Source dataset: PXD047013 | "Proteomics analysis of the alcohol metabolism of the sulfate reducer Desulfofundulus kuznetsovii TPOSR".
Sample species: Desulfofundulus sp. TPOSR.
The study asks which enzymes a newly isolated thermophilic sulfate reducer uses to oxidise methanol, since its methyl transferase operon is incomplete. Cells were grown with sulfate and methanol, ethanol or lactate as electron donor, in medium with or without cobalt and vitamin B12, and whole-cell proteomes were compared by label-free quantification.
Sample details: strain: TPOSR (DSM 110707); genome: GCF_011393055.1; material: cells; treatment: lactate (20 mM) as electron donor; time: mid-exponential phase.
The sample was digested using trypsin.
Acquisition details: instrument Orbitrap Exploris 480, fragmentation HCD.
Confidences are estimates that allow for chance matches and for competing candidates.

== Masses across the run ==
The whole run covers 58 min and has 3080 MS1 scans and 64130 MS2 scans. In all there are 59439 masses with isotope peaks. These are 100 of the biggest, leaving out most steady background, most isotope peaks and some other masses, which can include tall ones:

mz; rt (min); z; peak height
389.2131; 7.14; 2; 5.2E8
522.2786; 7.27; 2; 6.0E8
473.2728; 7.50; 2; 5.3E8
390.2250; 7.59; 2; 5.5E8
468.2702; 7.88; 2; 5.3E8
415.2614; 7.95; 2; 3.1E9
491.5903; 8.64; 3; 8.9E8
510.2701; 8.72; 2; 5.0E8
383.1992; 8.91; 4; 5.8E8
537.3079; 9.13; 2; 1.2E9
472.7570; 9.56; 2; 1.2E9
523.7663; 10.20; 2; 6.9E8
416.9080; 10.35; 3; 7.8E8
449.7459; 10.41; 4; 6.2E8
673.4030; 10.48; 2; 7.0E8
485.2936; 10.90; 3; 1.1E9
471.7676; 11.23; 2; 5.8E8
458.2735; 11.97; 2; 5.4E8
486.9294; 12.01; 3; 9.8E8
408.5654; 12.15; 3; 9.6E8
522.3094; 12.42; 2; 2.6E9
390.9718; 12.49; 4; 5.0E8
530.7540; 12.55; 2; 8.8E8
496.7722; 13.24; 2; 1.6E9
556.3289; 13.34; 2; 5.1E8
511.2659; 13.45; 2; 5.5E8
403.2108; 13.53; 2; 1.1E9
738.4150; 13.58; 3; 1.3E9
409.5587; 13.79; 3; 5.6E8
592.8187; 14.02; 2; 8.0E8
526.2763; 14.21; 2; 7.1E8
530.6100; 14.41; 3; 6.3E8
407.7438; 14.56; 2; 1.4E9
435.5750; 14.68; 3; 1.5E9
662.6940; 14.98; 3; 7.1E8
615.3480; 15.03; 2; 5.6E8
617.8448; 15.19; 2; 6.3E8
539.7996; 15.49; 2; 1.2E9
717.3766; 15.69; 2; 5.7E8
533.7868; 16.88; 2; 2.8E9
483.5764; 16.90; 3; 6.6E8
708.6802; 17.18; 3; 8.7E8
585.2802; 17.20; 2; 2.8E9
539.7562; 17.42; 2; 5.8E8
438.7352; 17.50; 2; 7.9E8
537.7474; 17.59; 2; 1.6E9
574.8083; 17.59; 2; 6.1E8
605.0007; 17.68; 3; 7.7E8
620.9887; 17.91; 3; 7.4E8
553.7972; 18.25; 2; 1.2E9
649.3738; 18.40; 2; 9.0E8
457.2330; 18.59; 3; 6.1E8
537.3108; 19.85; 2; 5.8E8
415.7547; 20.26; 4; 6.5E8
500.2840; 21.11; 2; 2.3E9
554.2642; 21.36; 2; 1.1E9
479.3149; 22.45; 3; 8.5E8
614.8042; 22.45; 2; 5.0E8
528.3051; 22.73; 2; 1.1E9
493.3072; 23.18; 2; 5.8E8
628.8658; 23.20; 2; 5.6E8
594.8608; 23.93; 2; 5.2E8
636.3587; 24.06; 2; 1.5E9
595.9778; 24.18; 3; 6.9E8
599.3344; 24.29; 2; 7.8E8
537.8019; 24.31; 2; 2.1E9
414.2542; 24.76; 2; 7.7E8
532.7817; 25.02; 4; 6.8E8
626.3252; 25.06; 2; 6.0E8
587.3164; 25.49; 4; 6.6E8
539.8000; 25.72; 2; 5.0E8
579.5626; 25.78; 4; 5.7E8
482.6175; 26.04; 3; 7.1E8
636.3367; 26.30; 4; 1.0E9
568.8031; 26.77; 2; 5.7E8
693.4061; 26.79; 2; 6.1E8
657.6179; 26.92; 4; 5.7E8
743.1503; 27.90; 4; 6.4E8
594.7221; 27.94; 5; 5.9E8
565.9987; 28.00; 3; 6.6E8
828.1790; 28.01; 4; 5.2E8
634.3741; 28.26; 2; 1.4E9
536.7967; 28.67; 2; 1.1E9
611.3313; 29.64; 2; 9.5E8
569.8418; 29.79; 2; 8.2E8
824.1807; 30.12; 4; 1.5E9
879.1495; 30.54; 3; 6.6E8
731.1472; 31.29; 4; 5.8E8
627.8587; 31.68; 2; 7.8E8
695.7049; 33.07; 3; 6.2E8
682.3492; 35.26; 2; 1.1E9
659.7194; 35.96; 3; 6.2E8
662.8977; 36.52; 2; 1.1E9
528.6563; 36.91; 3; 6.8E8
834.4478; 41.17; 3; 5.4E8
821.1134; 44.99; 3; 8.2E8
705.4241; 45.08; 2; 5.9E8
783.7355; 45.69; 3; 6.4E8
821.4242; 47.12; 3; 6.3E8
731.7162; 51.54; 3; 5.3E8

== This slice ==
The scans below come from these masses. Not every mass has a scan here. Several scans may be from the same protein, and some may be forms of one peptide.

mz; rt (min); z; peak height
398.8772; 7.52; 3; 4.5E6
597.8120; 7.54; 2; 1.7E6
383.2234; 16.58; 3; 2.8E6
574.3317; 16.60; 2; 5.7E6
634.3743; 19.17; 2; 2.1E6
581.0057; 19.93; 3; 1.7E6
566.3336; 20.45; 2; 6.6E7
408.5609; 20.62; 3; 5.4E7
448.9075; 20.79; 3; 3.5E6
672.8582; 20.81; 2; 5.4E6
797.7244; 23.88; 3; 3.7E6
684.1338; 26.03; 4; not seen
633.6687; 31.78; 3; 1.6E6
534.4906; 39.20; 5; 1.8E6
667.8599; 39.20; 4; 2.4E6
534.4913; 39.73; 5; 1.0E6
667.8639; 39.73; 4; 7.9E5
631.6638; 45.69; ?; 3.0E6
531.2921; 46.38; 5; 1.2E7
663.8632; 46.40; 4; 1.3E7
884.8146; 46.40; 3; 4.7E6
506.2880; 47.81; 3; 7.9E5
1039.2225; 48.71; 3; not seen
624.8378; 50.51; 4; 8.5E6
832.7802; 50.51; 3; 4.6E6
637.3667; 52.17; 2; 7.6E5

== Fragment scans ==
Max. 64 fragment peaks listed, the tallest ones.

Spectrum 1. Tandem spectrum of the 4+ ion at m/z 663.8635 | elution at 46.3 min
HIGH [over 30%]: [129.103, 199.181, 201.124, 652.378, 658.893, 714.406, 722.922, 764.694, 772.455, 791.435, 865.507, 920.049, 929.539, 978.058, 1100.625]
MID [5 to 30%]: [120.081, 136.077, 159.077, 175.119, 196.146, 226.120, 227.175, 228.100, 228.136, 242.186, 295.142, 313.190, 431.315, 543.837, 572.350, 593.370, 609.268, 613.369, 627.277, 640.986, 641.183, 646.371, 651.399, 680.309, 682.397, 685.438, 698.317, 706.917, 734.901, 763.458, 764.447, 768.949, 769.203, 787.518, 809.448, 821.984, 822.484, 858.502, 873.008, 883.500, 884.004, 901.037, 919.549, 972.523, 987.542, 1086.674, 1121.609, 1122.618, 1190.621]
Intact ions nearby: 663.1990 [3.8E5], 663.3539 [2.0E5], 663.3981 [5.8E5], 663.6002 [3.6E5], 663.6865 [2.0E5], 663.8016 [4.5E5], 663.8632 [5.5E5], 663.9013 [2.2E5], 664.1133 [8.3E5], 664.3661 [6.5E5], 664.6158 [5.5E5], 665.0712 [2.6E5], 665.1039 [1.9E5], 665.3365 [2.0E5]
Explained peaks: 120.081 is Imm-F, 136.077 is Imm-Y, 159.077 is b_2, 175.119 is y_1, 226.120 is internal APG, 228.100 is b_3-H2O, 228.136 is internal VQ, 242.186 is internal LK, 431.315 is y_3, 543.837 is y_9²⁺, 593.370 is y_10²⁺, 609.268 is b_6-H2O, 627.277 is b_6, 652.378 is y_18³⁺, 658.893 is y_11²⁺, 680.309 is b_7-H2O, 698.317 is b_7, 714.406 is y_12-NH3²⁺, 722.922 is y_12²⁺, 763.458 is y_13-H2O²⁺, 772.455 is y_13²⁺, 787.518 is y_6, 821.984 is y_14²⁺, 822.484 is y_14²⁺ isotope, 865.507 is y_15²⁺, 901.037 is y_16²⁺, 929.539 is y_17²⁺, 978.058 is y_18²⁺, 1086.674 is y_9
Best hit: TGSAFYAPGASVVQMVEAVLKDKKR
Estimated confidence: 0.99
Source protein: Malate dehydrogenase (mdh, A0A1M6BJ77, Desulfofundulus thermosubterraneus)

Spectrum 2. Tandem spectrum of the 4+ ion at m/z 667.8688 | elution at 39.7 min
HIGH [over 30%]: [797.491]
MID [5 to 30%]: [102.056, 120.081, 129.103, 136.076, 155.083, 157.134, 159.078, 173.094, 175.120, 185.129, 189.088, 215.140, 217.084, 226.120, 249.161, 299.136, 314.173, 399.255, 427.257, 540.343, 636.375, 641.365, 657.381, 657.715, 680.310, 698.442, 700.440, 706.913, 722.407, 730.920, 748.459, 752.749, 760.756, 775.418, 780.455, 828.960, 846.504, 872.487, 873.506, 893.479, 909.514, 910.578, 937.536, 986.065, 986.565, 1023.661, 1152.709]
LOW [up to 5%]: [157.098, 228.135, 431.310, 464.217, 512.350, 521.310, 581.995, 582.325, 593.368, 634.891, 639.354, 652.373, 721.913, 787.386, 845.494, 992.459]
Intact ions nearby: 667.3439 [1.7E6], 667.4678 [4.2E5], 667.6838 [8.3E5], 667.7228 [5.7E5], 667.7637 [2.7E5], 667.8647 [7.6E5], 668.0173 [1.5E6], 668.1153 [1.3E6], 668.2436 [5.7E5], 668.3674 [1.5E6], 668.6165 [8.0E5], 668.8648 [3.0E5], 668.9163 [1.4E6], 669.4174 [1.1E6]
Relative to scan 1, the neutral mass is about 16.02 Da heavier. Shared peaks include scan 1's b_2, y_1, y_3 and y_10²⁺. Moved by the same mass, divided by the ion's charge: scan 1's y_12²⁺ to 730.920, y_13²⁺ to 780.455, y_15²⁺ to 873.506, y_17²⁺ to 937.536, y_18²⁺ to 986.065.
Explained peaks: 102.056 is Imm-E, 120.081 is Imm-F, 136.076 is Imm-Y, 159.078 is b_2, 175.120 is y_1, 226.120 is internal APG, 299.136 is b_4-H2O, 431.310 is y_3, 464.217 is b_5, 593.368 is y_10²⁺, 657.715 is y_18³⁺, 680.310 is b_7-H2O, 721.913 is y_12-H2O²⁺, 722.407 is y_12-NH3²⁺, 730.920 is y_12²⁺, 748.459 is y_13-CH4SO²⁺, 780.455 is y_13²⁺, 873.506 is y_15²⁺, 937.536 is y_17²⁺, 986.065 is y_18²⁺, 986.565 is y_18²⁺ isotope, 992.459 is b_11-H2O
Best hit: TGSAFYAPGASVVQM(+15.99)VEAVLKDKKR
Estimated confidence: 0.90
Source protein: Malate dehydrogenase (mdh, A0A1M6BJ77, Desulfofundulus thermosubterraneus)

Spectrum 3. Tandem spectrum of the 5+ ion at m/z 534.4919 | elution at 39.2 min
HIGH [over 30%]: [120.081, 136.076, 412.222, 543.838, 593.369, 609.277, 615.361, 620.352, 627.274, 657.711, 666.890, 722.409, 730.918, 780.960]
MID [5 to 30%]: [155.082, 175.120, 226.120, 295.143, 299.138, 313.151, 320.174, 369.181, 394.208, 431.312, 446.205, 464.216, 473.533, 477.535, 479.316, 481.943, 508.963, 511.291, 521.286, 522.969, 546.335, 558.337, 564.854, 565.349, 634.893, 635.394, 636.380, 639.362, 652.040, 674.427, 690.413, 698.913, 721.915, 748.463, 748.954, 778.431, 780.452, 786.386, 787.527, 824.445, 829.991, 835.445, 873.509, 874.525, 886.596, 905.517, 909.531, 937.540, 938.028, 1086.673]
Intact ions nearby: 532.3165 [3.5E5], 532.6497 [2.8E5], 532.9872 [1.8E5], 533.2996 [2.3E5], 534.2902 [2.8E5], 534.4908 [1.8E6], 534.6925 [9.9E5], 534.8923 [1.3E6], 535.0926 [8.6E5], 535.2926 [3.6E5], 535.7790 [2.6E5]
The same neutral mass as scan 2, at another charge. The peaks in common include that scan's y_1, y_3, y_10²⁺, y_12²⁺, y_13²⁺, y_15²⁺, y_17²⁺ and y_18³⁺.
Explained peaks: 120.081 is Imm-F, 136.076 is Imm-Y, 155.082 is internal PG, 175.120 is y_1, 226.120 is internal APG, 299.138 is b_4-H2O, 313.151 is internal PGAS, 412.222 is internal PGASV, 431.312 is y_3, 446.205 is b_5-H2O, 464.216 is b_5, 479.316 is y_8²⁺, 511.291 is internal PGASVV, 543.838 is y_9²⁺, 546.335 is y_4, 593.369 is y_10²⁺, 609.277 is b_6-H2O, 627.274 is b_6, 634.893 is y_11-CH4SO²⁺, 635.394 is y_11-CH4SO²⁺ isotope, 657.711 is y_18³⁺, 666.890 is y_11²⁺, 674.427 is y_5, 721.915 is y_12-H2O²⁺, 722.409 is y_12-NH3²⁺, 730.918 is y_12²⁺, 780.452 is y_13²⁺, 780.960 is y_13²⁺ isotope, 787.527 is y_6, 829.991 is y_14²⁺, 873.509 is y_15²⁺, 886.596 is y_7, 937.540 is y_17²⁺, 1086.673 is y_9
Best hit: TGSAFYAPGASVVQM(+15.99)VEAVLKDKKR
Estimated confidence: 0.99
Source protein: Malate dehydrogenase (mdh, A0A1M6BJ77, Desulfofundulus thermosubterraneus)

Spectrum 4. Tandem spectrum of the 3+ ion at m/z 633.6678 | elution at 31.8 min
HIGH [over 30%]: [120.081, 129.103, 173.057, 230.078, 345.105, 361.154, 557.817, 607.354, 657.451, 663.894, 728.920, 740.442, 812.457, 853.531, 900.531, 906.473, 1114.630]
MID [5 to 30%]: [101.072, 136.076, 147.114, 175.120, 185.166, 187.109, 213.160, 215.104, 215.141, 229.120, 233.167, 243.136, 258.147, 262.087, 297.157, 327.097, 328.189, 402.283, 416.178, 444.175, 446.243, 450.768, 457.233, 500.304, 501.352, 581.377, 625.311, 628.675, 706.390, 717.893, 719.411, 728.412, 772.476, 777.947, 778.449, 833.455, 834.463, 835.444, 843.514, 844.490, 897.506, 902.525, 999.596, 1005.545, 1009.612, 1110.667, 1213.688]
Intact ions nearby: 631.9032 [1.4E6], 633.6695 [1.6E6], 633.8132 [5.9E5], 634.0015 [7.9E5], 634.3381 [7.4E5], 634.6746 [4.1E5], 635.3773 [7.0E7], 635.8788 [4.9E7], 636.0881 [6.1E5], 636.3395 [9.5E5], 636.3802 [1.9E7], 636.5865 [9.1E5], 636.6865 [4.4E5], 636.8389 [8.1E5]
Explained peaks: 173.057 is b_2, 175.120 is y_1, 185.166 is internal LV-CO, 187.109 is internal DV-CO, 213.160 is internal LV, 215.104 is internal DV, 215.141 is internal EL-CO, 229.120 is internal VE, 230.078 is b_3, 243.136 is internal EL, 327.097 is b_4-H2O, 328.189 is internal LVD, 345.105 is b_4, 402.283 is y_3, 416.178 is a_5, 444.175 is b_5, 450.768 is y_9²⁺, 457.233 is internal DVEL, 500.304 is y_10²⁺, 501.352 is y_4, 557.817 is y_11²⁺, 607.354 is y_12²⁺, 657.451 is y_6, 663.894 is y_13²⁺, 719.411 is y_14-H2O²⁺, 728.412 is y_14²⁺, 728.920 is y_14²⁺ isotope, 772.476 is y_7, 777.947 is y_15²⁺, 778.449 is y_15²⁺ isotope, 843.514 is y_8, 900.531 is y_9, 999.596 is y_10, 1114.630 is y_11, 1213.688 is y_12
Best hit: DGGDVELVDVGADGVVKVR
Estimated confidence: 0.99
Source protein: NifU-like domain-containing protein (SAMN02745219_02344, A0A1M6IIW1, Desulfofundulus thermosubterraneus)
Probable second peptide in the scan: GVTGVLPNVLAAR/2 at m/z 633.88, with 258.147 is b_3, 740.442 is y_7, 853.531 is y_8, 1110.667 is y_11

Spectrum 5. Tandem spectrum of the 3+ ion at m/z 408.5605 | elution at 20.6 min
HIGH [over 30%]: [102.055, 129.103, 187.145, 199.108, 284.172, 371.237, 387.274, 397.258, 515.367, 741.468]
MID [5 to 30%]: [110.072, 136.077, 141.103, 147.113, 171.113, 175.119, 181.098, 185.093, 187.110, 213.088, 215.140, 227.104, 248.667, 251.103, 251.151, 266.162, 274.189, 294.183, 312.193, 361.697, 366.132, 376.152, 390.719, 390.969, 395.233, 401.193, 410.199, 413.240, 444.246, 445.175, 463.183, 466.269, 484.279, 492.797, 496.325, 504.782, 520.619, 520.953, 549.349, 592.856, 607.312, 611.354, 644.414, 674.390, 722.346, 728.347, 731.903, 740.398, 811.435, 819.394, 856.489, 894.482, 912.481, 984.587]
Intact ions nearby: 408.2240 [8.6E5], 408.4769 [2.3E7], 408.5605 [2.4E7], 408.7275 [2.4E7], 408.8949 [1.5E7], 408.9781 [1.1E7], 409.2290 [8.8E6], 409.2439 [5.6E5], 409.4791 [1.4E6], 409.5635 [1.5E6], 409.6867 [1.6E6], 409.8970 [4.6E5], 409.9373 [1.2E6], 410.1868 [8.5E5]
Explained peaks: 102.055 is Imm-E, 110.072 is Imm-H, 129.103 is y_1-H2O, 147.113 is y_1, 171.113 is a_2, 181.098 is b_2-H2O, 199.108 is b_2, 248.667 is y_4²⁺, 266.162 is y_2-H2O, 284.172 is y_2, 294.183 is b_3-H2O, 312.193 is b_3, 361.697 is y_6-H2O²⁺, 395.233 is b_4-H2O, 397.258 is y_3, 413.240 is b_4, 466.269 is b_5-H2O, 484.279 is b_5, 496.325 is y_4, 611.354 is y_5, 728.347 is b_7, 740.398 is y_6, 811.435 is y_7, 912.481 is y_8
Best hit: PTLTAEDVLHK
Estimated confidence: 0.99
Source protein: Glutamine synthetase (SAMN02745219_02631, A0A1M6JK57, Desulfofundulus thermosubterraneus)
Probable second peptide in the scan: APDYSIKDPEKLVR/4 at m/z 408.48, with 175.119 is y_1, 274.189 is y_2, 387.274 is y_3, 515.367 is y_4, 644.414 is y_5, 741.468 is y_6, 856.489 is y_7, 984.587 is y_8

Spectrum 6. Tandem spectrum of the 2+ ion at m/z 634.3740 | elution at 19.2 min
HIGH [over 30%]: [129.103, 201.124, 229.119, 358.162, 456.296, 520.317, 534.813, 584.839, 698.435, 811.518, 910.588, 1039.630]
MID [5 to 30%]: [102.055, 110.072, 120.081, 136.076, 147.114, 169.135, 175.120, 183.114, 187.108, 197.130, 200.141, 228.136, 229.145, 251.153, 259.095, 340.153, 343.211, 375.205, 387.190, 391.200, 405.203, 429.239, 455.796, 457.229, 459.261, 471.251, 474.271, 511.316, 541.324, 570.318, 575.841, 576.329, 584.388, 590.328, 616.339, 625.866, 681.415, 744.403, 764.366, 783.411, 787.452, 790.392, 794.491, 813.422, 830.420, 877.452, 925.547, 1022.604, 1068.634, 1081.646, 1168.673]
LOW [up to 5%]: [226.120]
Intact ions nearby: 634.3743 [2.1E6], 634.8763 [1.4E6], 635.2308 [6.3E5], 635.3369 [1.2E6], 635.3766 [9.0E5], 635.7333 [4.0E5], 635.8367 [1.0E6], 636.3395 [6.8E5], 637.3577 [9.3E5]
Explained peaks: 102.055 is Imm-E, 187.108 is y_2, 200.141 is internal LN-CO, 201.124 is a_2, 228.136 is internal LN, 229.119 is b_2, 259.095 is internal EE, 340.153 is b_3-H2O, 343.211 is y_3, 358.162 is b_3, 429.239 is a_4, 455.796 is y_8²⁺, 456.296 is y_4, 457.229 is b_4, 511.316 is y_9-H2O²⁺, 520.317 is y_9²⁺, 541.324 is b_9²⁺, 570.318 is b_5, 575.841 is y_10-H2O²⁺, 576.329 is y_10-NH3²⁺, 584.388 is y_5, 584.839 is y_10²⁺, 625.866 is prec-NH3²⁺, 681.415 is y_6-NH3, 698.435 is y_6, 794.491 is y_7-NH3, 811.518 is y_7, 910.588 is y_8, 925.547 is b_8, 1022.604 is y_9-NH3, 1039.630 is y_9, 1081.646 is b_9, 1168.673 is y_10
Best hit: VEEVLNKIRPA
Estimated confidence: 0.99
Source protein: NifU-like domain-containing protein (SAMN02745219_02344, A0A1M6IIW1, Desulfofundulus thermosubterraneus)

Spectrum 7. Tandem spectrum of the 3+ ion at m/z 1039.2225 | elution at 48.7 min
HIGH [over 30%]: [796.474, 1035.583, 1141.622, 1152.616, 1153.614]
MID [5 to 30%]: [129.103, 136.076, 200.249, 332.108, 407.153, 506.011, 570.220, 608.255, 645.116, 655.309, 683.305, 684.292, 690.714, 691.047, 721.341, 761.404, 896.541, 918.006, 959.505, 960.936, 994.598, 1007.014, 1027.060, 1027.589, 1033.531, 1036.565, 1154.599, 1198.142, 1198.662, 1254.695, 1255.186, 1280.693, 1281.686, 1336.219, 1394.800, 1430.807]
Explained peaks: 136.076 is Imm-Y, 332.108 is b_3, 608.255 is b_5, 721.341 is b_6, 1027.060 is y_18-NH3²⁺, 1033.531 is prec-NH3³⁺, 1035.583 is y_18²⁺, 1141.622 is y_20²⁺, 1198.142 is y_21²⁺, 1254.695 is y_22²⁺, 1255.186 is y_22²⁺ isotope, 1336.219 is y_23²⁺
Best hit: ESDIYLLPDPATFVVFPWRPR(+14.02)EGAVAR
Estimated confidence: 0.10
Other possibilities: ESDIYLLPDPATFVVFPWR(+14.02)PREGAVAR [0.10]; ESDIYLLPDPATFVVFPWRPRE(+14.02)GAVAR [0.10]; something else [0.70]
The peaks do not settle the modification site.
Source protein: Glutamine synthetase (SAMN02745219_02631, A0A1M6JK57, Desulfofundulus thermosubterraneus), if the peptide is right

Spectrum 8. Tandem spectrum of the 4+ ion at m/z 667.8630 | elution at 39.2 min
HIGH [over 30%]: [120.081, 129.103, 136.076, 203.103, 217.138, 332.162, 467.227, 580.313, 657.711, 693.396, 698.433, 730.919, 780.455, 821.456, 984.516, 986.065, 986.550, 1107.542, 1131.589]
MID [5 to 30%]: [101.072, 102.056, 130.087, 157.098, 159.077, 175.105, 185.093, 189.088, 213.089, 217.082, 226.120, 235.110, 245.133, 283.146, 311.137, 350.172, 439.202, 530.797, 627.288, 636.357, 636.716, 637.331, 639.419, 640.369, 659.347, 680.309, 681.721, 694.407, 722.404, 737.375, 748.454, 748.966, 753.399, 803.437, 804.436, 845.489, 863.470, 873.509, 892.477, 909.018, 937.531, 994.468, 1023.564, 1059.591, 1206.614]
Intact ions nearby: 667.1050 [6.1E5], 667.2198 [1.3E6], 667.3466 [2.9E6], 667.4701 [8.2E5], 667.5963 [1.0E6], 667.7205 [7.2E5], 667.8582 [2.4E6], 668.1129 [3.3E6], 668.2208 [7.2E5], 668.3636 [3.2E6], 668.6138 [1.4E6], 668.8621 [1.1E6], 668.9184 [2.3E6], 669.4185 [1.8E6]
Same neutral mass as scan 3, at another charge and at about the same time. The peaks in common include scan 3's b_6, y_12²⁺, y_13²⁺, y_15²⁺, y_17²⁺ and y_18³⁺.
Explained peaks: 101.072 is Imm-Q, 102.056 is Imm-E, 120.081 is Imm-F, 136.076 is Imm-Y, 159.077 is b_2, 226.120 is internal APG, 332.162 is internal YAP, 627.288 is b_6, 657.711 is y_18³⁺, 680.309 is b_7-H2O, 722.404 is y_12-NH3²⁺, 730.919 is y_12²⁺, 748.454 is y_13-CH4SO²⁺, 780.455 is y_13²⁺, 873.509 is y_15²⁺, 909.018 is y_16²⁺, 937.531 is y_17²⁺, 986.065 is y_18²⁺
Best hit: TGSAFYAPGASVVQM(+15.99)VEAVLKDKKR
Estimated confidence: 0.90
Source protein: Malate dehydrogenase (mdh, A0A1M6BJ77, Desulfofundulus thermosubterraneus)
Probable second peptide in the scan: TTFYQIIREY/2 at m/z 667.35, with 203.103 is b_2, 350.172 is b_3, 467.227 is y_3, 580.313 is y_4, 693.396 is y_5, 821.456 is y_6, 984.516 is y_7, 1023.564 is b_8, 1131.589 is y_8

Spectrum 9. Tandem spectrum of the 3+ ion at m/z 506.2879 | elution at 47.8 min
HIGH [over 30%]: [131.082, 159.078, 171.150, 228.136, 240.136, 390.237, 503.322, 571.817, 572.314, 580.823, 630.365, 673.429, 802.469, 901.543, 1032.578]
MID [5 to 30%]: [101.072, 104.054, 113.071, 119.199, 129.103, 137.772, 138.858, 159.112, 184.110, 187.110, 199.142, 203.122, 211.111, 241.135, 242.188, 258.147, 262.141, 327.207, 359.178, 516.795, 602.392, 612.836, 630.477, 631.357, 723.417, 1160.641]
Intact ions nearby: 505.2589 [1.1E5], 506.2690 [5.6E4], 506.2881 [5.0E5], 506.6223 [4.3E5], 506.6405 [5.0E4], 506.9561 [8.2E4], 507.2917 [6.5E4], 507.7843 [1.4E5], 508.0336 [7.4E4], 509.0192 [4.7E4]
Explained peaks: 101.072 is Imm-Q, 104.054 is Imm-M, 129.103 is y_1-H2O, 131.082 is a_2, 159.078 is b_2, 187.110 is y_3-NH3²⁺, 228.136 is internal VQ, 240.136 is b_3-H2O, 242.188 is internal LK, 258.147 is b_3, 262.141 is y_2, 327.207 is internal VVQ, 359.178 is internal VQM, 390.237 is y_3, 503.322 is y_4, 516.795 is y_9²⁺, 571.817 is y_10-H2O²⁺, 572.314 is y_10-NH3²⁺, 580.823 is y_10²⁺, 602.392 is y_5, 630.365 is y_11²⁺, 673.429 is y_6, 723.417 is y_13²⁺, 802.469 is y_7, 901.543 is y_8, 1032.578 is y_9, 1160.641 is y_10
Best hit: ASVVQMVEAVLKDK
Estimated confidence: 0.99
Source protein: Malate dehydrogenase (mdh, A0A1M6BJ77, Desulfofundulus thermosubterraneus)

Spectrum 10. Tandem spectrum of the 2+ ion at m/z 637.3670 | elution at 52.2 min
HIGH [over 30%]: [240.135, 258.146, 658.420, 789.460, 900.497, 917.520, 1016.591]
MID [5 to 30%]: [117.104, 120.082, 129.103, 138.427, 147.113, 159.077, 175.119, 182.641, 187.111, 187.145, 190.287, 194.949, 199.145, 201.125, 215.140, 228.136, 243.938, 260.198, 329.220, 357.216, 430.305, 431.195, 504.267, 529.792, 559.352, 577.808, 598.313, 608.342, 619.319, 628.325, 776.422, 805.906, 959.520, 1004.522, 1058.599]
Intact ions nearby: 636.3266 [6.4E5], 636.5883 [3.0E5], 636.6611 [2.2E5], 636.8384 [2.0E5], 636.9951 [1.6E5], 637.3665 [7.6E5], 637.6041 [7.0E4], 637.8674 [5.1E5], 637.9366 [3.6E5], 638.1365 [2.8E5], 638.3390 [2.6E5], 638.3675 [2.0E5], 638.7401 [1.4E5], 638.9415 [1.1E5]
Relative to scan 9, the neutral mass is about 243.12 Da lighter. Recurring here: that scan's b_2 and b_3. Shifted by that mass: that scan's y_3 to 147.113 (y_1 here), y_4 to 260.198 (y_2 here), y_6 to 430.305 (y_4 here), y_7 to 559.352 (y_5 here), y_8 to 658.420 (y_6 here).
Explained peaks: 129.103 is y_1-H2O, 147.113 is y_1, 159.077 is b_2, 187.111 is internal SV, 199.145 is internal VV, 228.136 is internal VQ, 240.135 is b_3-H2O, 258.146 is b_3, 260.198 is y_2, 329.220 is a_4, 357.216 is b_4, 430.305 is y_4, 431.195 is internal MVEA, 559.352 is y_5, 598.313 is b_6-H2O, 658.420 is y_6, 789.460 is y_7, 900.497 is y_8-NH3, 917.520 is y_8, 1016.591 is y_9
Best hit: ASVVQMVEAVLK
Estimated confidence: 0.99
Source protein: Malate dehydrogenase (mdh, A0A1M6BJ77, Desulfofundulus thermosubterraneus)

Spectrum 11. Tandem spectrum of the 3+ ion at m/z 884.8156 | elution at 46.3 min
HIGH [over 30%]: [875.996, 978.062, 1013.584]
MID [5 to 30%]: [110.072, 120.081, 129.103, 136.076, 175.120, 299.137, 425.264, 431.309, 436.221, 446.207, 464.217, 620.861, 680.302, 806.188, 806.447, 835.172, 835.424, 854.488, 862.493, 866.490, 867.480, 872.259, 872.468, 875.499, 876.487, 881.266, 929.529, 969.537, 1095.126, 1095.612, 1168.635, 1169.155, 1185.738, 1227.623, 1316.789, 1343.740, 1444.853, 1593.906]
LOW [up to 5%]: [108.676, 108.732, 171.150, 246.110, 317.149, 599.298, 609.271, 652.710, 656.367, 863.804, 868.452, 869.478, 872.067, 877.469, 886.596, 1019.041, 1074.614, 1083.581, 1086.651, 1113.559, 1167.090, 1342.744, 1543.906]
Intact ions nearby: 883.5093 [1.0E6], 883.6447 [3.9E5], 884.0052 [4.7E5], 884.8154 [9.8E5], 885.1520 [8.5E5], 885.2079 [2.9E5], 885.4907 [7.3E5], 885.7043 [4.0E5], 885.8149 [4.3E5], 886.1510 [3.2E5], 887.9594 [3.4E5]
The same neutral mass as scan 1, at another charge and at about the same time. Shared peaks include scan 1's y_1, y_3, y_9, y_17²⁺ and y_18²⁺.
Explained peaks: 120.081 is Imm-F, 136.076 is Imm-Y, 175.120 is y_1, 246.110 is b_3, 299.137 is b_4-H2O, 317.149 is b_4, 431.309 is y_3, 436.221 is a_5, 446.207 is b_5-H2O, 464.217 is b_5, 609.271 is b_6-H2O, 680.302 is b_7-H2O, 886.596 is y_7, 929.529 is y_17²⁺, 969.537 is y_18-NH3²⁺, 978.062 is y_18²⁺, 1013.584 is y_19²⁺, 1086.651 is y_9, 1095.126 is y_20²⁺, 1167.090 is b_23-NH3²⁺, 1168.635 is y_21²⁺, 1185.738 is y_10, 1316.789 is y_11, 1444.853 is y_12, 1543.906 is y_13
Best hit: TGSAFYAPGASVVQMVEAVLKDKKR
Estimated confidence: 0.99
Source protein: Malate dehydrogenase (mdh, A0A1M6BJ77, Desulfofundulus thermosubterraneus)

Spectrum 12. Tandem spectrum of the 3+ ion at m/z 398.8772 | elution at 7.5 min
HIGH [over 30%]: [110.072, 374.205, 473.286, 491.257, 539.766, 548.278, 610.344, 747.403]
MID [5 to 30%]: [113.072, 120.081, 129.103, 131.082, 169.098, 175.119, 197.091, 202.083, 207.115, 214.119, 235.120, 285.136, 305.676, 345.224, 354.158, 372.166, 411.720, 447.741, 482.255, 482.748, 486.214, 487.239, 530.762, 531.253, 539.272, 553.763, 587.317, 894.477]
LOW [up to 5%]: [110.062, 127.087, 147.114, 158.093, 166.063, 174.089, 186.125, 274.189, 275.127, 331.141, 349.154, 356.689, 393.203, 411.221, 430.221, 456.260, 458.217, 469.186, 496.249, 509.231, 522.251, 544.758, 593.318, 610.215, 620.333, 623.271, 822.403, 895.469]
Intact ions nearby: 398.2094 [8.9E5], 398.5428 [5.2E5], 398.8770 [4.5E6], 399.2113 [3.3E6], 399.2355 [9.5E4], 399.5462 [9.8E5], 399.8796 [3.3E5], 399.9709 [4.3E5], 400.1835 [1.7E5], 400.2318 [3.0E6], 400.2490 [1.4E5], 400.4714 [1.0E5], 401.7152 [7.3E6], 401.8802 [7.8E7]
Explained peaks: 110.072 is Imm-H, 120.081 is Imm-F, 158.093 is y_1-NH3, 174.089 is internal NS-CO, 175.119 is y_1, 186.125 is a_2, 197.091 is b_2-NH3, 202.083 is internal NS, 214.119 is b_2, 274.189 is y_2, 275.127 is internal HH, 285.136 is internal FH, 305.676 is y_5²⁺, 331.141 is internal NSF-H2O, 345.224 is y_3, 349.154 is internal NSF, 354.158 is internal SFH-H2O, 372.166 is internal SFH, 374.205 is y_6²⁺, 393.203 is prec-NH3³⁺, 447.741 is y_7²⁺, 456.260 is y_4-NH3, 473.286 is y_4, 482.255 is y_8-H2O²⁺, 482.748 is y_8-NH3²⁺, 486.214 is internal NSFH, 491.257 is y_8²⁺, 509.231 is internal SFHH, 539.272 is y_9-H2O²⁺, 539.766 is y_9-NH3²⁺, 548.278 is y_9²⁺, 593.318 is y_5-NH3, 610.344 is y_5, 747.403 is y_6, 894.477 is y_7
Best hit: VNSFHHQAVR
Estimated confidence: 0.99
Source protein: Gamma-glutamyl-gamma-aminobutyrate hydrolase family protein (GFC01_10075, A0A6N7ISS2, Desulfofundulus thermobenzoicus)

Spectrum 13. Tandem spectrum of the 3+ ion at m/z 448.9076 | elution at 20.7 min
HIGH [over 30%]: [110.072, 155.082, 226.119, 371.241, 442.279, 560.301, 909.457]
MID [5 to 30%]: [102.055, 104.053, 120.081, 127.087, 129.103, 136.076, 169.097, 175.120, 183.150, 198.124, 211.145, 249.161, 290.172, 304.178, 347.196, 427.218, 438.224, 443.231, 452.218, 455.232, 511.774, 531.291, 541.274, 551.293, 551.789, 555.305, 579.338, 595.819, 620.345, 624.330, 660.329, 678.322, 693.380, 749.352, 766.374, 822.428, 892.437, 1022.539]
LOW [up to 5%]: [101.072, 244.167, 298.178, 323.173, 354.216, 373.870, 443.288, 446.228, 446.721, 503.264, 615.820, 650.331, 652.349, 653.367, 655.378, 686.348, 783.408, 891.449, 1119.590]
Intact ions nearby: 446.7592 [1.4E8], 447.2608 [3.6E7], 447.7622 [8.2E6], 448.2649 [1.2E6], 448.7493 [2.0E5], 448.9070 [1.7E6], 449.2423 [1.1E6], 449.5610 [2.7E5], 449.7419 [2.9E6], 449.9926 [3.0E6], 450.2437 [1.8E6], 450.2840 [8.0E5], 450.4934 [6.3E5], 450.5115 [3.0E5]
Explained peaks: 102.055 is Imm-E, 110.072 is Imm-H, 127.087 is a_2, 155.082 is b_2, 169.097 is internal AP, 175.120 is y_1, 183.150 is internal PL-CO, 198.124 is a_3, 211.145 is internal PL, 226.119 is b_3, 290.172 is y_5²⁺, 298.178 is internal PLS, 323.173 is b_4, 347.196 is y_6²⁺, 354.216 is y_3-NH3, 371.241 is y_3, 373.870 is y_10³⁺, 427.218 is internal PLSE, 442.279 is y_4, 443.231 is prec-NH3³⁺, 446.228 is y_8-H2O²⁺, 446.721 is y_8-NH3²⁺, 452.218 is b_9²⁺, 455.232 is y_8²⁺, 503.264 is y_9-NH3²⁺, 511.774 is y_9²⁺, 551.293 is y_10-H2O²⁺, 551.789 is y_10-NH3²⁺, 560.301 is y_10²⁺, 579.338 is y_5, 595.819 is y_11²⁺, 615.820 is y_12-NH3²⁺, 624.330 is y_12²⁺, 678.322 is internal PLSENH, 693.380 is y_6, 749.352 is b_8-NH3, 766.374 is b_8, 822.428 is y_7, 891.449 is y_8-H2O, 892.437 is y_8-NH3, 909.457 is y_8, 1022.539 is y_9, 1119.590 is y_10
Best hit: PGAPLSENHAPVR
Estimated confidence: 0.99
Source protein: Glutamine synthetase (SAMN02745219_02631, A0A1M6JK57, Desulfofundulus thermosubterraneus)

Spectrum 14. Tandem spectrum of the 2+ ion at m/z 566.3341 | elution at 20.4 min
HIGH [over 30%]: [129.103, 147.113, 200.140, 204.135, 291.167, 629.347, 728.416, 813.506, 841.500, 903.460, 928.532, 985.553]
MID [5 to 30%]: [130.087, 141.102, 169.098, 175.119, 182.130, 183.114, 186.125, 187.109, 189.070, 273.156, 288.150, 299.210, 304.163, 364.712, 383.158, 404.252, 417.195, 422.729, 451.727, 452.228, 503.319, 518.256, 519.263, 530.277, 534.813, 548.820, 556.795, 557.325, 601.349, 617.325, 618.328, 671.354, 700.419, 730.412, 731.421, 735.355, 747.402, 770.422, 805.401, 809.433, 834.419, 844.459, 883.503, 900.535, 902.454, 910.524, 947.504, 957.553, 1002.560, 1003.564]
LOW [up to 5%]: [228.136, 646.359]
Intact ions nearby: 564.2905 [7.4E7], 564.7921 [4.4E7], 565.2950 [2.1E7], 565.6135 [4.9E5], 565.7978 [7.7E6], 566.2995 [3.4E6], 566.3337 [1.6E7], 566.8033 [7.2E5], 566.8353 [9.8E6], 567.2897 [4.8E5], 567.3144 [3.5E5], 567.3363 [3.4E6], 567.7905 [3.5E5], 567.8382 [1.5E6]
Explained peaks: 129.103 is y_1-H2O, 130.087 is y_1-NH3, 147.113 is y_1, 186.125 is y_2-H2O, 187.109 is y_2-NH3, 204.135 is y_2, 273.156 is y_3-H2O, 288.150 is b_2, 291.167 is y_3, 364.712 is b_6²⁺, 404.252 is y_4, 417.195 is b_3, 503.319 is y_5, 530.277 is b_4, 557.325 is prec-H2O²⁺, 601.349 is a_5, 629.347 is b_5, 700.419 is a_6, 728.416 is b_6, 813.506 is a_7, 841.500 is b_7, 900.535 is a_8, 910.524 is b_8-H2O, 928.532 is b_8, 957.553 is a_9, 985.553 is b_9
Best hit: MRELVVLSGK
Estimated confidence: 0.99
Source protein: MinD superfamily P-loop ATPase, contains an inserted ferredoxin domain (SAMN02745219_02246, A0A1M6I8J5, Desulfofundulus thermosubterraneus)

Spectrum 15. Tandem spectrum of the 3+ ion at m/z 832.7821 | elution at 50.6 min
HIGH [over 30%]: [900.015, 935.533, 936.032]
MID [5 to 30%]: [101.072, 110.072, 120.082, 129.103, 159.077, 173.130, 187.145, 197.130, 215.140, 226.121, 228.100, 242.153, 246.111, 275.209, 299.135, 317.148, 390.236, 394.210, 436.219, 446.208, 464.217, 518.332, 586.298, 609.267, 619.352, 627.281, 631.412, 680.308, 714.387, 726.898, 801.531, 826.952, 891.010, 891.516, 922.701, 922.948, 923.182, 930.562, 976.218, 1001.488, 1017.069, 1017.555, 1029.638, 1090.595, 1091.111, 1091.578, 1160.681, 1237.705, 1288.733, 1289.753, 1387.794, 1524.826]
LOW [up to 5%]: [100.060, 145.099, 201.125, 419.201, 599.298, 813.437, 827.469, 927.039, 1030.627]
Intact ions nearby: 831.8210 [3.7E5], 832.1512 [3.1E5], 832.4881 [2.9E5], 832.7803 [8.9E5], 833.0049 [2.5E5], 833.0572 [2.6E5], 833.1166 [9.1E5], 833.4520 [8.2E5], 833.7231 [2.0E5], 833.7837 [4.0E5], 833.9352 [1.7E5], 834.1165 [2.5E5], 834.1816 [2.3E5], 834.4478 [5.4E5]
Relative to scan 1, this peptide measures about 156.10 Da lighter. Recurring here: that scan's b_2 and b_6. Shifted by that mass, divided by the ion's charge: that scan's y_3 to 275.209 (y_2 here), y_6 to 631.412 (y_5 here), y_9 to 930.562 (y_8 here), y_18²⁺ to 900.015 (y_17²⁺ here).
Explained peaks: 101.072 is Imm-Q, 120.082 is Imm-F, 129.103 is y_1-H2O, 159.077 is b_2, 226.121 is internal APG, 228.100 is b_3-H2O, 246.111 is b_3, 275.209 is y_2, 299.135 is b_4-H2O, 317.148 is b_4, 390.236 is y_3, 436.219 is a_5, 446.208 is b_5-H2O, 464.217 is b_5, 518.332 is y_4, 609.267 is b_6-H2O, 627.281 is b_6, 631.412 is y_5, 680.308 is b_7-H2O, 801.531 is y_7, 891.010 is y_17-H2O²⁺, 891.516 is y_17-H2O²⁺ isotope, 900.015 is y_17²⁺, 930.562 is y_8, 935.533 is y_18²⁺, 936.032 is y_18²⁺ isotope, 1017.069 is y_19²⁺, 1029.638 is y_9, 1090.595 is y_20²⁺, 1160.681 is y_10, 1288.733 is y_11, 1387.794 is y_12
Best hit: TGSAFYAPGASVVQMVEAVLKDKK
Estimated confidence: 0.99
Source protein: Malate dehydrogenase (mdh, A0A1M6BJ77, Desulfofundulus thermosubterraneus)

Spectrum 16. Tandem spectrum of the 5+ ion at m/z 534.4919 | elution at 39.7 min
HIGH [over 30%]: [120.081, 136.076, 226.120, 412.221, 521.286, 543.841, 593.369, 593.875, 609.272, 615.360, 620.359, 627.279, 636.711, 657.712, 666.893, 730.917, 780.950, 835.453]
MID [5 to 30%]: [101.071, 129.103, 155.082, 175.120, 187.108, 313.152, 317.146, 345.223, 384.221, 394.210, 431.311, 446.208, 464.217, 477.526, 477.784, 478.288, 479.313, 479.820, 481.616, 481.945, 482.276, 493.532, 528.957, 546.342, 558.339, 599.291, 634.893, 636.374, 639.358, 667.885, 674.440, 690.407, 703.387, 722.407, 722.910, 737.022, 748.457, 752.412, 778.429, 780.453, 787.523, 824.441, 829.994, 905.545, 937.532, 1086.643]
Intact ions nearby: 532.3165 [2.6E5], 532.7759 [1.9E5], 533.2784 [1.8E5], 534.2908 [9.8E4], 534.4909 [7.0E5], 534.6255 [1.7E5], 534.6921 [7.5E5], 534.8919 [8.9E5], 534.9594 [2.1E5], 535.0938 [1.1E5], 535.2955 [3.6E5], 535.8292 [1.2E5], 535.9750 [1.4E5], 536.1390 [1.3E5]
Same precursor as scan 3. The peaks in common include that scan's y_9²⁺, y_10²⁺, y_11²⁺, y_12²⁺, y_13²⁺, y_14²⁺, y_17²⁺ and y_18³⁺.
Explained peaks: 101.071 is Imm-Q, 120.081 is Imm-F, 136.076 is Imm-Y, 155.082 is internal PG, 175.120 is y_1, 187.108 is internal SV, 226.120 is internal APG, 313.152 is internal PGAS, 317.146 is b_4, 412.221 is internal PGASV, 431.311 is y_3, 446.208 is b_5-H2O, 464.217 is b_5, 479.313 is y_8²⁺, 543.841 is y_9²⁺, 546.342 is y_4, 593.369 is y_10²⁺, 593.875 is y_10²⁺ isotope, 609.272 is b_6-H2O, 627.279 is b_6, 634.893 is y_11-CH4SO²⁺, 657.712 is y_18³⁺, 666.893 is y_11²⁺, 674.440 is y_5, 722.407 is y_12-NH3²⁺, 722.910 is y_12-NH3²⁺ isotope, 730.917 is y_12²⁺, 748.457 is y_13-CH4SO²⁺, 780.453 is y_13²⁺, 780.950 is y_13²⁺ isotope, 787.523 is y_6, 829.994 is y_14²⁺, 937.532 is y_17²⁺, 1086.643 is y_9
Best hit: TGSAFYAPGASVVQM(+15.99)VEAVLKDKKR
Estimated confidence: 0.99
Source protein: Malate dehydrogenase (mdh, A0A1M6BJ77, Desulfofundulus thermosubterraneus)

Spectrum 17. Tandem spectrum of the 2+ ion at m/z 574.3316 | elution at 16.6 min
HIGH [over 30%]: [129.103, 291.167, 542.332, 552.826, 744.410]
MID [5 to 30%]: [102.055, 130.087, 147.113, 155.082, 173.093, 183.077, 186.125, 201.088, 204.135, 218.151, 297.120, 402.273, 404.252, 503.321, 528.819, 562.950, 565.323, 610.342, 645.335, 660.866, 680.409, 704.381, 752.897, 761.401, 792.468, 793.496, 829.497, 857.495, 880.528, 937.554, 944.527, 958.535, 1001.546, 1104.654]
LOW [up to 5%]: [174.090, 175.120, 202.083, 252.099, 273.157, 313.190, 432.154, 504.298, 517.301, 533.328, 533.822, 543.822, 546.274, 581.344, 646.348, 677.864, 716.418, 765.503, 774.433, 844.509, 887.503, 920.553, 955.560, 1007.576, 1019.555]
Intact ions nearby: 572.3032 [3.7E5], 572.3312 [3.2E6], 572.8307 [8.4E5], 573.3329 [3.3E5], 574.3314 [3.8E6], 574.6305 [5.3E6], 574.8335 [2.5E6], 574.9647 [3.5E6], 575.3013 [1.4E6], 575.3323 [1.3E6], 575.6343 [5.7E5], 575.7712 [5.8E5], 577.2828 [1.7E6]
Against scan 14, the neutral mass is about 15.99 Da heavier. Recurring here: that scan's y_1, y_2, y_3, y_4 and y_5. Shifted by that mass: that scan's b_4 to 546.274, b_5 to 645.335, b_6 to 744.410, b_7 to 857.495, b_8 to 944.527.
Explained peaks: 102.055 is Imm-E, 129.103 is y_1-H2O, 130.087 is y_1-NH3, 147.113 is y_1, 186.125 is y_2-H2O, 204.135 is y_2, 273.157 is y_3-H2O, 291.167 is y_3, 404.252 is y_4, 503.321 is y_5, 542.332 is prec-CH4SO²⁺, 546.274 is b_4, 565.323 is prec-H2O²⁺, 581.344 is b_5-CH4SO, 645.335 is b_5, 680.409 is b_6-CH4SO, 716.418 is a_6, 744.410 is b_6, 793.496 is b_7-CH4SO, 829.497 is a_7, 857.495 is b_7, 880.528 is b_8-CH4SO, 937.554 is b_9-CH4SO, 944.527 is b_8, 1001.546 is b_9
Best hit: M(+15.99)RELVVLSGK
Estimated confidence: 0.99
Source protein: MinD superfamily P-loop ATPase, contains an inserted ferredoxin domain (SAMN02745219_02246, A0A1M6I8J5, Desulfofundulus thermosubterraneus)

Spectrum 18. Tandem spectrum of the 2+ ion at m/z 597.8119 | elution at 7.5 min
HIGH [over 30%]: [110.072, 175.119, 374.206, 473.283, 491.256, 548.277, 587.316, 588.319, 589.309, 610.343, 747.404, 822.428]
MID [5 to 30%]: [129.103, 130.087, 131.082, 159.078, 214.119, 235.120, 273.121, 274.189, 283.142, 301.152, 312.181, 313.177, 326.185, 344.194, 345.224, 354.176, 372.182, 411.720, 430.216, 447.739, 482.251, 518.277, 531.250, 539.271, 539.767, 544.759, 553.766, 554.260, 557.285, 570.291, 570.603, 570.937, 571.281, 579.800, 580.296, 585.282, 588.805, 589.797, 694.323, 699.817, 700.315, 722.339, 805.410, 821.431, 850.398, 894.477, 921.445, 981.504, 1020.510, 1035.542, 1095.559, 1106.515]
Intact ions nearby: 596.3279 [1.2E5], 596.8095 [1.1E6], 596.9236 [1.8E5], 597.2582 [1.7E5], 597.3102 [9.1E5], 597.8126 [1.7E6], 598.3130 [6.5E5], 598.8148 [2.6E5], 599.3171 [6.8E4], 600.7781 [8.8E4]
The same neutral mass as scan 12, at another charge and at about the same time. The peaks in common include that scan's y_4, y_5, y_6, y_6²⁺, y_7, y_7²⁺, y_8²⁺ and y_9²⁺.
Explained peaks: 110.072 is Imm-H, 175.119 is y_1, 214.119 is b_2, 274.189 is y_2, 283.142 is b_3-H2O, 301.152 is b_3, 345.224 is y_3, 374.206 is y_6²⁺, 430.216 is b_4-H2O, 447.739 is y_7²⁺, 473.283 is y_4, 482.251 is y_8-H2O²⁺, 491.256 is y_8²⁺, 539.271 is y_9-H2O²⁺, 539.767 is y_9-NH3²⁺, 548.277 is y_9²⁺, 557.285 is a_5, 585.282 is b_5, 588.805 is prec-H2O²⁺, 610.343 is y_5, 722.339 is b_6, 747.404 is y_6, 850.398 is b_7, 894.477 is y_7, 921.445 is b_8, 981.504 is y_8, 1020.510 is b_9, 1095.559 is y_9
Best hit: VNSFHHQAVR
Estimated confidence: 0.99
Source protein: Gamma-glutamyl-gamma-aminobutyrate hydrolase family protein (GFC01_10075, A0A6N7ISS2, Desulfofundulus thermobenzoicus)

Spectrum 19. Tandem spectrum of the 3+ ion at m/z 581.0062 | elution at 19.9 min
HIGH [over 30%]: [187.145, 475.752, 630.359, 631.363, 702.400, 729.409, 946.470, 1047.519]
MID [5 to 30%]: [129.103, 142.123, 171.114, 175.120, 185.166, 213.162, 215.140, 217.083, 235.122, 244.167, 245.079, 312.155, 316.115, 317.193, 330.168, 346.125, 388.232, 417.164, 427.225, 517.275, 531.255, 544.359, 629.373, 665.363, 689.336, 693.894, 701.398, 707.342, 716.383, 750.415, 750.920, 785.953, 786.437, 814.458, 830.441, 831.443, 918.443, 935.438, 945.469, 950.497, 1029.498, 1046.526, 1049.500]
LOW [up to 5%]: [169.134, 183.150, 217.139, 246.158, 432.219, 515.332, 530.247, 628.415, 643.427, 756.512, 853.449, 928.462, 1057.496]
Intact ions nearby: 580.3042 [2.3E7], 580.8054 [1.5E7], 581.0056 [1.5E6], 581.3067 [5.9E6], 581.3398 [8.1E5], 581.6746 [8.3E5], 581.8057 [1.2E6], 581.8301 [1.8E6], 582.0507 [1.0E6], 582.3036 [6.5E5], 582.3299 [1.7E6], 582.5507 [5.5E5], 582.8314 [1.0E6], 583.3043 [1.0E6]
Explained peaks: 129.103 is y_1-H2O, 171.114 is b_2, 544.359 is y_5, 629.373 is y_12²⁺, 643.427 is y_6, 693.894 is y_13²⁺, 729.409 is y_14²⁺, 756.512 is y_7, 785.953 is y_15²⁺, 814.458 is y_16²⁺
Best hit: LGIAEDNSGKLVAAVRK
Estimated confidence: 0.90
Source protein: MinD superfamily P-loop ATPase, contains an inserted ferredoxin domain (SAMN02745219_02246, A0A1M6I8J5, Desulfofundulus thermosubterraneus)
Probable second peptide in the scan: ITDEALEAAAR/2 at m/z 580.30, with 175.120 is y_1, 215.140 is b_2, 246.158 is y_2, 317.193 is y_3, 330.168 is b_3, 388.232 is y_4, 517.275 is y_5, 530.247 is b_5, 630.359 is y_6, 701.398 is y_7, 830.441 is y_8, 945.469 is y_9

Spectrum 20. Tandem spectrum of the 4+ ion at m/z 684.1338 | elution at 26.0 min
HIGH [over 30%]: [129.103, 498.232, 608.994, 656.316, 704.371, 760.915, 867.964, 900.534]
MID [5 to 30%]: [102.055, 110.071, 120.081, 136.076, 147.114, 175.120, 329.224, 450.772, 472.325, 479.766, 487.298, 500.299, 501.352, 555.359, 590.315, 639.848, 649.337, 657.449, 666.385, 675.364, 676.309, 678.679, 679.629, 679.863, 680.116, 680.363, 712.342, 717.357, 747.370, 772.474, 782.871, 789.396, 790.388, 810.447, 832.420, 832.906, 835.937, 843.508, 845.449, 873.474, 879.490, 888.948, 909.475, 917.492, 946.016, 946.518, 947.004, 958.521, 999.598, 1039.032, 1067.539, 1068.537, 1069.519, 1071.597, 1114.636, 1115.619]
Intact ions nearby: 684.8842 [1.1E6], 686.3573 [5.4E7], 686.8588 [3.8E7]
Compared with scan 4, the neutral mass is about 834.52 Da heavier. The peaks in common include scan 4's y_6, y_7, y_8, y_9, y_9²⁺, y_10, y_10²⁺ and y_11.
Explained peaks: 102.055 is Imm-E, 175.120 is y_1, 329.224 is y_6²⁺, 450.772 is y_9²⁺, 500.299 is y_10²⁺, 501.352 is y_4, 590.315 is b_11²⁺, 639.848 is b_12²⁺, 657.449 is y_6, 679.629 is prec-H2O⁴⁺, 679.863 is prec-NH3⁴⁺, 680.116 is prec-NH3⁴⁺ isotope, 680.363 is prec-NH3⁴⁺ 2nd isotope, 704.371 is b_13²⁺, 760.915 is b_14²⁺, 772.474 is y_7, 810.447 is b_15²⁺, 843.508 is y_8, 867.964 is b_16²⁺, 900.534 is y_9, 917.492 is b_17²⁺, 946.016 is b_18²⁺, 946.518 is b_18²⁺ isotope, 999.598 is y_10, 1039.032 is b_20²⁺, 1067.539 is b_21²⁺, 1114.636 is y_11
Best hit: IRPALQRDGGDVELVDVGADGVVKVR
Estimated confidence: 0.99
Source protein: NifU-like domain-containing protein (SAMN02745219_02344, A0A1M6IIW1, Desulfofundulus thermosubterraneus)
Probable second peptide in the scan: RPDGSYIKFDENAAVIIKDDKSPR/4 at m/z 684.36, with 487.298 is y_4, 676.309 is b_6, 717.357 is y_6, 789.396 is b_7, 845.449 is y_7

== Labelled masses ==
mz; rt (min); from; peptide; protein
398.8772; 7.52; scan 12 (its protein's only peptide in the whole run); VNSFHHQAVR; Gamma-glutamyl-gamma-aminobutyrate hydrolase family protein (A0A6N7ISS2) (rests on one peptide)
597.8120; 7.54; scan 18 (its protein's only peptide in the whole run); VNSFHHQAVR; Gamma-glutamyl-gamma-aminobutyrate hydrolase family protein (A0A6N7ISS2) (rests on one peptide)
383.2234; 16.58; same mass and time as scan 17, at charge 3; M(+15.99)RELVVLSGK; MinD superfamily P-loop ATPase, contains an inserted ferredoxin domain (A0A1M6I8J5)
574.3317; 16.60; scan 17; M(+15.99)RELVVLSGK; MinD superfamily P-loop ATPase, contains an inserted ferredoxin domain (A0A1M6I8J5)
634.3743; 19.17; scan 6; VEEVLNKIRPA; NifU-like domain-containing protein (A0A1M6IIW1)
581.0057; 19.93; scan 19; LGIAEDNSGKLVAAVRK; MinD superfamily P-loop ATPase, contains an inserted ferredoxin domain (A0A1M6I8J5)
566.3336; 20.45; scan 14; MRELVVLSGK; MinD superfamily P-loop ATPase, contains an inserted ferredoxin domain (A0A1M6I8J5)
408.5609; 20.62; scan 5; PTLTAEDVLHK; Glutamine synthetase (A0A1M6JK57)
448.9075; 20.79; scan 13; PGAPLSENHAPVR; Glutamine synthetase (A0A1M6JK57)
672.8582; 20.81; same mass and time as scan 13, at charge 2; PGAPLSENHAPVR; Glutamine synthetase (A0A1M6JK57)
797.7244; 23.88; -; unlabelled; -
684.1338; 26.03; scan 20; IRPALQRDGGDVELVDVGADGVVKVR; NifU-like domain-containing protein (A0A1M6IIW1)
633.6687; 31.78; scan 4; DGGDVELVDVGADGVVKVR; NifU-like domain-containing protein (A0A1M6IIW1)
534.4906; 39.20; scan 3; TGSAFYAPGASVVQM(+15.99)VEAVLKDKKR; mdh
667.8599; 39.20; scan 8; TGSAFYAPGASVVQM(+15.99)VEAVLKDKKR; mdh
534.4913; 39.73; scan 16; TGSAFYAPGASVVQM(+15.99)VEAVLKDKKR; mdh
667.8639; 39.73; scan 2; TGSAFYAPGASVVQM(+15.99)VEAVLKDKKR; mdh
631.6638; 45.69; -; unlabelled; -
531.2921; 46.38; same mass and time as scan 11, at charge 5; TGSAFYAPGASVVQMVEAVLKDKKR; mdh
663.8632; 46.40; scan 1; TGSAFYAPGASVVQMVEAVLKDKKR; mdh
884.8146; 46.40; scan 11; TGSAFYAPGASVVQMVEAVLKDKKR; mdh
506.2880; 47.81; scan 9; ASVVQMVEAVLKDK; mdh
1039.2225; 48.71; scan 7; ESDIYLLPDPATFVVFPWRPR(+14.02)EGAVAR (only a guess); Glutamine synthetase (A0A1M6JK57), if the peptide is right
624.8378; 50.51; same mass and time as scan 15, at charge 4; TGSAFYAPGASVVQMVEAVLKDKK; mdh
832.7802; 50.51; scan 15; TGSAFYAPGASVVQMVEAVLKDKK; mdh
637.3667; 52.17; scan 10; ASVVQMVEAVLK; mdh

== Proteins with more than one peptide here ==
- Scans 1, 2, 3, 8, 9, 10, 11, 15 and 16: 4 peptides of Malate dehydrogenase (mdh, A0A1M6BJ77, Desulfofundulus thermosubterraneus). These scans cover residues 223-247 of its 310 residues.
- Scans 4, 6 and 20: 3 peptides of NifU-like domain-containing protein (SAMN02745219_02344, A0A1M6IIW1, Desulfofundulus thermosubterraneus). These scans cover residues 5-37 of its 44 residues.
- Scans 5 and 13: 2 peptides of Glutamine synthetase (SAMN02745219_02631, A0A1M6JK57, Desulfofundulus thermosubterraneus). These scans cover residues 2-12 and 363-375 of its 439 residues. Scan 7 may belong here too.
- Scans 14, 17 and 19: 2 peptides of MinD superfamily P-loop ATPase, contains an inserted ferredoxin domain (SAMN02745219_02246, A0A1M6I8J5, Desulfofundulus thermosubterraneus). These scans cover residues 1-10 and 134-150 of its 288 residues.